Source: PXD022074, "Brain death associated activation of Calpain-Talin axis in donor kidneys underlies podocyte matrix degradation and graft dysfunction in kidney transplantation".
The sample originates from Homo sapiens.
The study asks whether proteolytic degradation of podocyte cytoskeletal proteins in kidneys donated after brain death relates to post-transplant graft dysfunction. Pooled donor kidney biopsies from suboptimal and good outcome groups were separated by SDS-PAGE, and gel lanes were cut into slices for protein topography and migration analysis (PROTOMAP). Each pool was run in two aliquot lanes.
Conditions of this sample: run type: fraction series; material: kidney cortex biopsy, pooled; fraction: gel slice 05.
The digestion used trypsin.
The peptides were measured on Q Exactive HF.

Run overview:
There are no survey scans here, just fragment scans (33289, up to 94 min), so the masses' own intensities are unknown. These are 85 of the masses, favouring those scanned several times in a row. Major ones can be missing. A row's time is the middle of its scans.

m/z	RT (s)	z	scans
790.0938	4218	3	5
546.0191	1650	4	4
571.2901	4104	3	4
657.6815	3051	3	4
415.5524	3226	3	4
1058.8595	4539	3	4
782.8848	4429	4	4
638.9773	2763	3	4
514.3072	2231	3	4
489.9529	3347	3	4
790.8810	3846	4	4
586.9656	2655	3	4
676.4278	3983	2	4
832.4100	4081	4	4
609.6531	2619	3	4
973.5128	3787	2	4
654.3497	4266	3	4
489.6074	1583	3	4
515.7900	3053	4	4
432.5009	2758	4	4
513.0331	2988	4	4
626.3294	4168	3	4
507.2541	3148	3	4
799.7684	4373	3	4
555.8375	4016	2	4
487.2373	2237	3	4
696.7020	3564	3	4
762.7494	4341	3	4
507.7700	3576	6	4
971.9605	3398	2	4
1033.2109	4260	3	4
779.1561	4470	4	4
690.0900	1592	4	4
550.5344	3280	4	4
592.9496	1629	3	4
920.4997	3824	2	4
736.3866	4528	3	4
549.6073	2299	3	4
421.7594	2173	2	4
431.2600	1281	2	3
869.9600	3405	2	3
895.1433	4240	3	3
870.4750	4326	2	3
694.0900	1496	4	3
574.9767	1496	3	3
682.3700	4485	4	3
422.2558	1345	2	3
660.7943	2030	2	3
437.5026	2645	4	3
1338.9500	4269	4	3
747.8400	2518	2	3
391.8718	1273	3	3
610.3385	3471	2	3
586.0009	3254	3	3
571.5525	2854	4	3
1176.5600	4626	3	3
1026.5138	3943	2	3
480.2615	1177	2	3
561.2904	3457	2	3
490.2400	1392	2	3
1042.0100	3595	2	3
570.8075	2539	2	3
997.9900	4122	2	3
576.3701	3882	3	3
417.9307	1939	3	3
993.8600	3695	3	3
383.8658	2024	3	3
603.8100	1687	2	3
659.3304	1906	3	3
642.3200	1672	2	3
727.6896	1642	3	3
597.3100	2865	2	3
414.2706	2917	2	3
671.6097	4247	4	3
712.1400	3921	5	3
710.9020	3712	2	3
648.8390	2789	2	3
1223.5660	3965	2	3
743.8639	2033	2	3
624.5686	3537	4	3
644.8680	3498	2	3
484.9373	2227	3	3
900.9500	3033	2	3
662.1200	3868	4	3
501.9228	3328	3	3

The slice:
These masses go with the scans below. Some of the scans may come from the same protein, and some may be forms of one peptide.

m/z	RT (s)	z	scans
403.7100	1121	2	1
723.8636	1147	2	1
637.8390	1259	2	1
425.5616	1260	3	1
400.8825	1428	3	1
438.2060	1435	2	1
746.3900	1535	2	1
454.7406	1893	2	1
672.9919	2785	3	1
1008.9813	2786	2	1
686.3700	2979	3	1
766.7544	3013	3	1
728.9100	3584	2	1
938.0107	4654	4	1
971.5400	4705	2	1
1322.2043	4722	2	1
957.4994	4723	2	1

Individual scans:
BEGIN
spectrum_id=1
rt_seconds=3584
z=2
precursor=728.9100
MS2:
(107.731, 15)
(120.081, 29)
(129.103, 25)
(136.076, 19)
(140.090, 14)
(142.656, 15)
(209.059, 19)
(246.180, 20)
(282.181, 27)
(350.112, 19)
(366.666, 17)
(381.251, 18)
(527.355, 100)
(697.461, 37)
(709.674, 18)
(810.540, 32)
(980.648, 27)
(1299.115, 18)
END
Interpreted peaks: 129.103 y1-H2O, 246.180 y2, 282.181 internal PLA, 381.251 internal LGLP, 527.355 y5, 697.461 y7, 810.540 y8, 980.648 y10
Rank 1: GNM(+15.99)GTGILGLPLAVK [0.90]
Source protein: Proton-coupled amino acid transporter 2 (SLC36A2, Q495M3)

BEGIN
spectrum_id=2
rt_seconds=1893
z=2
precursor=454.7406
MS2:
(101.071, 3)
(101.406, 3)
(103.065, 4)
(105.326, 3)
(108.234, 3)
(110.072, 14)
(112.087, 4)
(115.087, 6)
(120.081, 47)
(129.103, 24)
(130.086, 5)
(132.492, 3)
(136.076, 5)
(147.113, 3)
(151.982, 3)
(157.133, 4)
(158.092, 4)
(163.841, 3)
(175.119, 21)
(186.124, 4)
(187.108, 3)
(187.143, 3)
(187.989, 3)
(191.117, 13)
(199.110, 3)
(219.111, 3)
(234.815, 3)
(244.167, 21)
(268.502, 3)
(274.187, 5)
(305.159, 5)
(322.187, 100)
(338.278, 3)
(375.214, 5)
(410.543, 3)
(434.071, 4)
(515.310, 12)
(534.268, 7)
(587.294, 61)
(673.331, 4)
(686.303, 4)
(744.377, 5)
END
Interpreted peaks: 112.087 immonium R-NH3, 120.081 immonium F, 158.092 y1-NH3, 175.119 y1, 191.117 a2, 219.111 b2, 305.159 y2-NH3, 322.187 y2, 375.214 b3, 534.268 y4, 587.294 b5, 744.377 y6-NH3
Rank 1: FARPDFR [0.95]
Source protein: PRA1 family protein 3 (ARL6IP5, O75915)

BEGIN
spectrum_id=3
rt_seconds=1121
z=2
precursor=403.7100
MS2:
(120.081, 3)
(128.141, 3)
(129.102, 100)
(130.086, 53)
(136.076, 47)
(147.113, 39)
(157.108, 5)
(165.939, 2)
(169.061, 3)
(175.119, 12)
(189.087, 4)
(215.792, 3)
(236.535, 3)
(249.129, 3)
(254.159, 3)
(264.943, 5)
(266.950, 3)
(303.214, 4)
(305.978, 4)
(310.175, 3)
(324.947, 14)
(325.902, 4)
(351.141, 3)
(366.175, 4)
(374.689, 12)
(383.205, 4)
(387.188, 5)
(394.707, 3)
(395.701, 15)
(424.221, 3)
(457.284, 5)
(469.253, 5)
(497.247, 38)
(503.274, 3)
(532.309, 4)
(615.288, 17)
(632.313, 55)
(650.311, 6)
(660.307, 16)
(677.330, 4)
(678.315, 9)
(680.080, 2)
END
Interpreted peaks: 129.102 y1-H2O, 130.086 y1-NH3, 136.076 immonium Y, 147.113 y1, 249.129 b5^2, 254.159 b2, 310.175 y2, 366.175 b3-NH3, 383.205 b3, 394.707 precursor-H2O^2, 424.221 y4, 469.253 a5, 497.247 b5, 632.313 y6-H2O, 650.311 y6, 660.307 b6
Rank 1: RPEGGYK [0.99]
Source protein: Cadherin-related family member 5 (CDHR5, Q9HBB8)

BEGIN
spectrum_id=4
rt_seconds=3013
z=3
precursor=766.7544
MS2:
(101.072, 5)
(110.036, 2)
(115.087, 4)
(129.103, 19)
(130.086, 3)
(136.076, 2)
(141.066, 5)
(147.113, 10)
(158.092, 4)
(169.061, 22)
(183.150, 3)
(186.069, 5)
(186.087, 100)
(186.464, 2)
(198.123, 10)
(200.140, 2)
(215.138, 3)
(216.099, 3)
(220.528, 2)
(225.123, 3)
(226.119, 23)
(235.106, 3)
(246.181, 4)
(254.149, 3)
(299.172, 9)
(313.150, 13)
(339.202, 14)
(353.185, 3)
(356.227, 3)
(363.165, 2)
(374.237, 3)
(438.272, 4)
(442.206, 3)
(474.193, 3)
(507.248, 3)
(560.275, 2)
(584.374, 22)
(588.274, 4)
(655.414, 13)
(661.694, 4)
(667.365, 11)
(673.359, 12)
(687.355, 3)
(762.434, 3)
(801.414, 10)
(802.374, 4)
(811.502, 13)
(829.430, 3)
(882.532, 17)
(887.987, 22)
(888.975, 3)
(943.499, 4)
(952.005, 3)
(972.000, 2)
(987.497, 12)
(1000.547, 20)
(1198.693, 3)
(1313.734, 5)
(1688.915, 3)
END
Interpreted peaks: 101.072 immonium Q, 129.103 y1-H2O, 130.086 y1-NH3, 147.113 y1, 158.092 a2, 169.061 b2-NH3, 186.087 b2, 198.123 internal PQ-CO, 200.140 internal KA, 216.099 internal QS, 226.119 internal PQ, 235.106 internal SF, 246.181 y2, 299.172 b3, 313.150 internal PQS, 339.202 internal LPQ, 356.227 y3-H2O, 363.165 internal QSF, 374.237 y3, 438.272 internal PLQV, 507.248 b5-NH3, 584.374 y5, 588.274 internal PQSFQ, 655.414 y6, 667.365 y19^3, 762.434 y15-NH3^2, 811.502 y8, 882.532 y9, 887.987 y17^2, 943.499 y18-NH3^2, 952.005 y18^2, 1000.547 y19^2, 1198.693 y12, 1313.734 y13
Rank 1: ANLPQSFQVDTSKAGVAPLQVK [0.99]
Source protein: Filamin-A (FLNA, P21333)

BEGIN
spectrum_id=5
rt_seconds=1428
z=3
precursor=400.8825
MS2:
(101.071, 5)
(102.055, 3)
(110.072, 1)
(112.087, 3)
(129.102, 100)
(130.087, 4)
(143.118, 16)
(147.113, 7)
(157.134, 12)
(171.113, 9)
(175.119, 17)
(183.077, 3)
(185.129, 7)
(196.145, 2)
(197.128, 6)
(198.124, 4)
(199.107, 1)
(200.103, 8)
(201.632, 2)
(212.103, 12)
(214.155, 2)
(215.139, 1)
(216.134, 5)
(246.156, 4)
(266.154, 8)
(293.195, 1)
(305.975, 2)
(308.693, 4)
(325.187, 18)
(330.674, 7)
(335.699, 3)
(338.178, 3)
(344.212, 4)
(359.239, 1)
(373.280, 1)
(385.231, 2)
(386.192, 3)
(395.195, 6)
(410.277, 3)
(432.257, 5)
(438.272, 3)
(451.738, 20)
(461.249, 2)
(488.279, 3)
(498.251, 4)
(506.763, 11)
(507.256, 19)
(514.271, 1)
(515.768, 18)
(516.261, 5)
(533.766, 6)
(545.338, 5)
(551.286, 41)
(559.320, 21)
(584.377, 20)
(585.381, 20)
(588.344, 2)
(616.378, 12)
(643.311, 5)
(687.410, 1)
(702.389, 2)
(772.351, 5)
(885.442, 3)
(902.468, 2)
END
Interpreted peaks: 101.071 immonium Q, 102.055 immonium E, 112.087 immonium R-NH3, 143.118 a2, 171.113 b2, 175.119 y1, 201.632 y3^2, 246.156 y2, 266.154 y4^2, 330.674 y5^2, 385.231 y3-NH3, 386.192 y6-H2O^2, 395.195 y6^2, 451.738 y7^2, 506.763 y8-H2O^2, 507.256 y8-NH3^2, 514.271 y4-NH3, 515.768 y8^2, 551.286 y9^2, 643.311 y5-NH3, 772.351 y6-NH3, 885.442 y7-NH3, 902.468 y7
Rank 1: VAQLEEERAR [0.99]
Source protein: Myosin-14 (MYH14, Q7Z406)

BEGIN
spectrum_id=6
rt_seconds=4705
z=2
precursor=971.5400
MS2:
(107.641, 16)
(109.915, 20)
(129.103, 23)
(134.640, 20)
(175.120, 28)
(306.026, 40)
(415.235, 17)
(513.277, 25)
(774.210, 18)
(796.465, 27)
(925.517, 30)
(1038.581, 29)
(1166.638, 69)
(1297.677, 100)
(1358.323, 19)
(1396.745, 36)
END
Interpreted peaks: 796.465 y7, 1038.581 y9, 1166.638 y11, 1297.677 y12, 1396.745 y13
Rank 1: FALTLVMGALESPNPLLR [0.90]
Source protein: HEAT repeat-containing protein 5A (HEATR5A, Q86XA9)

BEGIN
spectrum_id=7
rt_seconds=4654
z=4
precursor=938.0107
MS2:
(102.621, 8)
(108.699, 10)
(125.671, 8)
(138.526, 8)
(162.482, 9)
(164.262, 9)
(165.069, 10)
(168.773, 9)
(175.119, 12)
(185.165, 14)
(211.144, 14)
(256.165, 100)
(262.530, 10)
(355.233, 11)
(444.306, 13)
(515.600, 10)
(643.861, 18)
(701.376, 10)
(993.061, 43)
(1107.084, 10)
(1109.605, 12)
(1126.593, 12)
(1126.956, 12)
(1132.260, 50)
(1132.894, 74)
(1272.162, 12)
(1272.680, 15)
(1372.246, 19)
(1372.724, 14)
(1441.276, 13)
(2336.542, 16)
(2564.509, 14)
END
Interpreted peaks: 175.119 y1, 211.144 internal PL, 256.165 b3, 355.233 b4, 444.306 y3, 643.861 y12^2, 701.376 y13^2, 993.061 y18^2, 1132.260 y32^3, 1372.246 y25^2
Rank 1: AALVPAAAGFHTVVIDC(+57.02)APLLFLDAAGVSTLQDLRR [0.90]
Source protein: Sulfate anion transporter 1 (SLC26A1, Q9H2B4)

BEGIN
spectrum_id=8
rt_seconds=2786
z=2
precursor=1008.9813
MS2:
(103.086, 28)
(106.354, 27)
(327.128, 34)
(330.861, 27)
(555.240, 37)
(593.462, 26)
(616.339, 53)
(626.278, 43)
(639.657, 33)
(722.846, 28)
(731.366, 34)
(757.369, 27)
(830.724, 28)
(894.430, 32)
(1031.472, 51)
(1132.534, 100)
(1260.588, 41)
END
Interpreted peaks: 327.128 b3-H2O, 555.240 b5-H2O, 616.339 y5, 626.278 b6-H2O, 731.366 y6, 757.369 b7, 894.430 y7, 1132.534 y9, 1260.588 y10
Rank 1: EQSLDALQTHYDELQAR [0.90]
Source protein: Golgin subfamily A member 3 (GOLGA3, Q08378)

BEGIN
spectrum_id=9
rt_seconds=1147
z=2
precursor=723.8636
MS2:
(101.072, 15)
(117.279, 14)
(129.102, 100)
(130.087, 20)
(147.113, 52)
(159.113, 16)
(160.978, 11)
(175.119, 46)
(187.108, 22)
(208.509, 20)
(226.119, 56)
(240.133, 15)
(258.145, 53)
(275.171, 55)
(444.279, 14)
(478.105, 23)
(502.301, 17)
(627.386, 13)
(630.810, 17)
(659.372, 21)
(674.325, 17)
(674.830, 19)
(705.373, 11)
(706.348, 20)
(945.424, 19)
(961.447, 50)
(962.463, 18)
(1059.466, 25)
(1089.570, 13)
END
Interpreted peaks: 101.072 immonium Q, 129.102 y1-H2O, 130.087 y1-NH3, 147.113 y1, 159.113 a2, 187.108 b2, 226.119 b3-H2O, 258.145 y2-NH3, 275.171 y2, 502.301 y4, 630.810 y11^2, 674.325 y12^2, 674.830 y12^2+i, 945.424 b9, 961.447 y8, 1059.466 b10
Rank 1: VSGNKTDQDNIQK [0.99]
Source protein: Rho GTPase-activating protein 5 (ARHGAP5, Q13017)

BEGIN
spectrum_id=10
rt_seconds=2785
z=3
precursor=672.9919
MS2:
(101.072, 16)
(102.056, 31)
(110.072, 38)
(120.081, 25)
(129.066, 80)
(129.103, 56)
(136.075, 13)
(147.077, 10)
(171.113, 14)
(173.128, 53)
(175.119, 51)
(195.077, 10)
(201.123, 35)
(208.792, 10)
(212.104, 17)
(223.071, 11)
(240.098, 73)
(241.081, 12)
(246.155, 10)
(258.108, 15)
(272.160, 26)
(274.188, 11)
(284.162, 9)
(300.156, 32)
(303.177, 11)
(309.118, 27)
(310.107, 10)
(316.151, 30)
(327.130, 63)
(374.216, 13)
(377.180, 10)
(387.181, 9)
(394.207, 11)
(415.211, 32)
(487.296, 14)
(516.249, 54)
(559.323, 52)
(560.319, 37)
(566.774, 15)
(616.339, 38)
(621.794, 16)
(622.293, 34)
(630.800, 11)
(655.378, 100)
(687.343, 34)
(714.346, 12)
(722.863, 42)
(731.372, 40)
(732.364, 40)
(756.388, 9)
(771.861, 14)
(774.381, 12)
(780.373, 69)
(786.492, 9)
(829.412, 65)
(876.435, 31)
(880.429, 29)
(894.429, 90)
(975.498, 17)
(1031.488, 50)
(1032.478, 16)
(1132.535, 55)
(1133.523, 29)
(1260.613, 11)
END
The same neutral mass as scan 8, in a different charge state and at about the same time. The peaks in common include that scan's y5, y6, y7 and y9.
Interpreted peaks: 101.072 immonium Q, 102.056 a1, 110.072 immonium H, 136.075 immonium Y, 173.128 internal SL-CO, 175.119 y1, 201.123 internal SL, 240.098 b2-H2O, 241.081 b2-NH3, 246.155 y2, 258.108 b2, 300.156 y5-NH3^2, 316.151 internal SLD, 327.130 b3-H2O, 374.216 y3, 487.296 y4, 516.249 y8^2, 566.774 y9^2, 616.339 y5, 621.794 y10-H2O^2, 622.293 y10-NH3^2, 630.800 y10^2, 687.343 y11^2, 714.346 y6-NH3, 722.863 y12^2, 731.372 y6, 771.861 y13-NH3^2, 780.373 y13^2, 880.429 y15^2, 894.429 y7, 1031.488 y8, 1132.535 y9
Rank 1: EQSLDALQTHYDELQAR [0.99]
Source protein: Golgin subfamily A member 3 (GOLGA3, Q08378)

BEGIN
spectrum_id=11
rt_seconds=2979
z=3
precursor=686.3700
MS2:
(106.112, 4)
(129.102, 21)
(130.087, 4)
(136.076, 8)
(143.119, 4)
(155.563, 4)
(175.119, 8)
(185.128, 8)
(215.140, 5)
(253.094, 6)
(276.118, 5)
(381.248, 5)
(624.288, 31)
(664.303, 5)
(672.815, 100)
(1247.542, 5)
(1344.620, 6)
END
Interpreted peaks: 175.119 y1, 185.128 b2, 215.140 internal LT, 381.248 b4-H2O, 624.288 y11^2, 664.303 y12-NH3^2, 672.815 y12^2, 1344.620 y12
Rank 1: ALLTISIPPGPNQGPHQC(+57.02)R via the M+1 peak [0.60]
Source protein: Solute carrier family 22 member 11 (SLC22A11, Q9NSA0), if the peptide is right

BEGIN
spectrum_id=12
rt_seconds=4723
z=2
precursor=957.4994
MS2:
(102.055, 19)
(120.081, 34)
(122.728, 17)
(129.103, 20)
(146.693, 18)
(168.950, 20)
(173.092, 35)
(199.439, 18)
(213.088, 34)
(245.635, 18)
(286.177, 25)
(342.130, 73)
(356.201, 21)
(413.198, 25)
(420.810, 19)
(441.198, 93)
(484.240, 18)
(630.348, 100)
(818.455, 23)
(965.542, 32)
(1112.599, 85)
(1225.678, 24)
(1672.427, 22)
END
Interpreted peaks: 102.055 immonium E, 120.081 immonium F, 129.103 y1-H2O, 213.088 b2, 342.130 b3, 441.198 b4, 818.455 y7, 965.542 y8, 1112.599 y9, 1225.678 y10
Rank 1: (-17.03)-QTEVFTLFFSDVLEKK [0.90]
Source protein: Rho GTPase-activating protein 5 (ARHGAP5, Q13017)

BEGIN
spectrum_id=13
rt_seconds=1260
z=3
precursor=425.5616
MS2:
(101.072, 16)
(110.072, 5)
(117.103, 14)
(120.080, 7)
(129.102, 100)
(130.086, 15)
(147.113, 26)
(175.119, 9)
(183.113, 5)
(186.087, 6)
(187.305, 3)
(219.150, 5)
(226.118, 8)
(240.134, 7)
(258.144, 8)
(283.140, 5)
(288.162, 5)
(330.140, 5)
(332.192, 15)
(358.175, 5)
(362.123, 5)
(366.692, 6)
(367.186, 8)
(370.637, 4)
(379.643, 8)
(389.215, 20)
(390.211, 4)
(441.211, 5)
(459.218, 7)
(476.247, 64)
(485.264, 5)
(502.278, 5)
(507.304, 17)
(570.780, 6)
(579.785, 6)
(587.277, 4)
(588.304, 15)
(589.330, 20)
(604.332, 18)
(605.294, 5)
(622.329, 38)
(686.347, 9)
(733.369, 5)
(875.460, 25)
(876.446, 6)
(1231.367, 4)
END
Interpreted peaks: 101.072 immonium Q, 129.102 a2, 130.086 y1-NH3, 147.113 y1, 186.087 internal GQ, 258.144 y2-NH3, 330.140 internal SGGQ, 332.192 y3, 358.175 internal GDKG, 389.215 y4, 459.218 y5-NH3, 476.247 y5, 502.278 y10^2, 579.785 y12-NH3^2, 588.304 y12^2, 589.330 y6, 686.347 b7, 875.460 y9
Rank 1: VGDKGTQLSGGQK [0.99]
Source protein: ATP-dependent translocase ABCB1 (ABCB1, P08183) (or a close relative)

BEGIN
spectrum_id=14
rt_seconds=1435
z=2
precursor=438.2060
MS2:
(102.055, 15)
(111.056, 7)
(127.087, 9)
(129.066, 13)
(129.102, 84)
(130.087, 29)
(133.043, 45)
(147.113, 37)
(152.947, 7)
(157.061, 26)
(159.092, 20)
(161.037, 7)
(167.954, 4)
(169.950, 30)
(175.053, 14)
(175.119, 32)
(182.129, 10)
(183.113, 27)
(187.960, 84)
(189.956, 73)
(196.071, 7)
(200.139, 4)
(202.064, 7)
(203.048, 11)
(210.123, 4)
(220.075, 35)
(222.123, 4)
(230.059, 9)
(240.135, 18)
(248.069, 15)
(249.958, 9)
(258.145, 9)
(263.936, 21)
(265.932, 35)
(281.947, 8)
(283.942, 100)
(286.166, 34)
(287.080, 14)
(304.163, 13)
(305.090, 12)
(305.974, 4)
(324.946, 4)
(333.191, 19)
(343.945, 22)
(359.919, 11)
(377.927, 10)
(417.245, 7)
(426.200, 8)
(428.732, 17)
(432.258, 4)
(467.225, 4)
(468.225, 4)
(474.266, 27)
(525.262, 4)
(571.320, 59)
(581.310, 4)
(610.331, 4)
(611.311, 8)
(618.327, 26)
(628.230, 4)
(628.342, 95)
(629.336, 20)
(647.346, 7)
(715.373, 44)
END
Interpreted peaks: 102.055 immonium E, 133.043 a1, 175.119 y1, 220.075 a2, 230.059 b2-H2O, 248.069 b2, 286.166 y5^2, 287.080 b3-H2O, 304.163 y2, 305.090 b3, 417.245 y3, 474.266 y4, 571.320 y5, 610.331 y6-H2O, 611.311 y6-NH3, 628.342 y6, 715.373 y7
Rank 1: C(+57.02)SGPGLER [0.99]
Source protein: Filamin-A (FLNA, P21333)

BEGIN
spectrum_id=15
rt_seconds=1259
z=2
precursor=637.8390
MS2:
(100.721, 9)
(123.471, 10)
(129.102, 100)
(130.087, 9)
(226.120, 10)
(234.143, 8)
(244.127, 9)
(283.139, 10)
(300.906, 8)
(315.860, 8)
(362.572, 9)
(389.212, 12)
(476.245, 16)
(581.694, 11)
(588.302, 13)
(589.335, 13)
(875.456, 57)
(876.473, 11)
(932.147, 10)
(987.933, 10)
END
Same neutral mass as scan 13, in a different charge state and at about the same time. The peaks in common include scan 13's y4, y5, y9 and y12^2.
Interpreted peaks: 129.102 a2, 130.087 y1-NH3, 244.127 a3, 389.212 y4, 476.245 y5, 588.302 y12^2, 875.456 y9
Rank 1: VGDKGTQLSGGQK [0.90]
Source protein: ATP-dependent translocase ABCB1 (ABCB1, P08183) (or a close relative)

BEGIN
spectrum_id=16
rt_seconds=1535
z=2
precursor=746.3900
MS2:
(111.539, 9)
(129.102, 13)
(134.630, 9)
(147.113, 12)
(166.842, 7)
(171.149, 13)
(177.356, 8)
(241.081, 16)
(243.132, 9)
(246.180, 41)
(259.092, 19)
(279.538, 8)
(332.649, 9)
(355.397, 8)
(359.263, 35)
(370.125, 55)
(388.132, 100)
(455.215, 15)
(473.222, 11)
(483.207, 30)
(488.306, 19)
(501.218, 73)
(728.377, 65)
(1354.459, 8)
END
Interpreted peaks: 129.102 y1-H2O, 147.113 y1, 243.132 b2, 359.263 y3, 455.215 b4-H2O, 473.222 b4, 488.306 y4
Rank 1: LETEASNMKEVLK [0.90]
Source protein: Adenomatous polyposis coli protein (APC, P25054)

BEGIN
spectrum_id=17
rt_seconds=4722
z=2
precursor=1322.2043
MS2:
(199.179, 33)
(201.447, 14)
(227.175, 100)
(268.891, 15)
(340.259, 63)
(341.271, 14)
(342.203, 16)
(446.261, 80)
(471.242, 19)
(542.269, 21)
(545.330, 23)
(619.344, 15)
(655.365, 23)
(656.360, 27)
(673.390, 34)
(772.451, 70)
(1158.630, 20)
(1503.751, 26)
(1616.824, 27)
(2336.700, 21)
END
Interpreted peaks: 199.179 a2, 227.175 b2, 340.259 b3, 342.203 internal LLD, 446.261 y4, 471.242 internal LLDE, 545.330 y5, 655.365 y6-H2O, 656.360 y6-NH3, 673.390 y6, 772.451 y7, 1158.630 y11, 1503.751 y14, 1616.824 y15
Rank 1: ILLLDEATSALDTESEAVVQVALDK [0.90]
Source protein: ATP-dependent translocase ABCB1 (ABCB1, P08183)

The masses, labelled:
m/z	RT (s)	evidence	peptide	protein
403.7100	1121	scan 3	RPEGGYK	CDHR5
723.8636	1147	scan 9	VSGNKTDQDNIQK	ARHGAP5
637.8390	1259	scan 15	VGDKGTQLSGGQK	ABCB1 (or a close relative)
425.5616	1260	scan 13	VGDKGTQLSGGQK	ABCB1 (or a close relative)
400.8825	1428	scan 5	VAQLEEERAR	MYH14
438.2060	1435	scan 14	C(+57.02)SGPGLER	FLNA
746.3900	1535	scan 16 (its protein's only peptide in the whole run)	LETEASNMKEVLK	APC (rests on one peptide)
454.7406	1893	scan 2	FARPDFR	ARL6IP5
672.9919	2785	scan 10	EQSLDALQTHYDELQAR	GOLGA3
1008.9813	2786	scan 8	EQSLDALQTHYDELQAR	GOLGA3
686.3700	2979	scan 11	ALLTISIPPGPNQGPHQC(+57.02)R via the M+1 peak (uncertain)	SLC22A11, if the peptide is right
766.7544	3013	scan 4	ANLPQSFQVDTSKAGVAPLQVK	FLNA
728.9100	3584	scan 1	GNM(+15.99)GTGILGLPLAVK	SLC36A2
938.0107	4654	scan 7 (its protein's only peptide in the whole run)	AALVPAAAGFHTVVIDC(+57.02)APLLFLDAAGVSTLQDLRR	SLC26A1 (rests on one peptide)
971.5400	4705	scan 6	FALTLVMGALESPNPLLR	HEATR5A
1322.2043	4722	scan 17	ILLLDEATSALDTESEAVVQVALDK	ABCB1
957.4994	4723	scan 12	(-17.03)-QTEVFTLFFSDVLEKK	ARHGAP5

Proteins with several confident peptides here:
- Scans 4 and 14: 2 peptides of Filamin-A (FLNA, P21333). These scans cover residues 1165-1172 and 1465-1486 of its 2647 residues.
- Scans 9 and 12: 2 peptides of Rho GTPase-activating protein 5 (ARHGAP5, Q13017). These scans cover residues 927-942 and 1298-1310 of its 1502 residues.
- Scans 13, 15 and 17: 2 peptides of ATP-dependent translocase ABCB1 (ABCB1, P08183). These scans cover residues 551-575 and 1169-1181 of its 1280 residues. 1 of the peptides could also come from a close relative.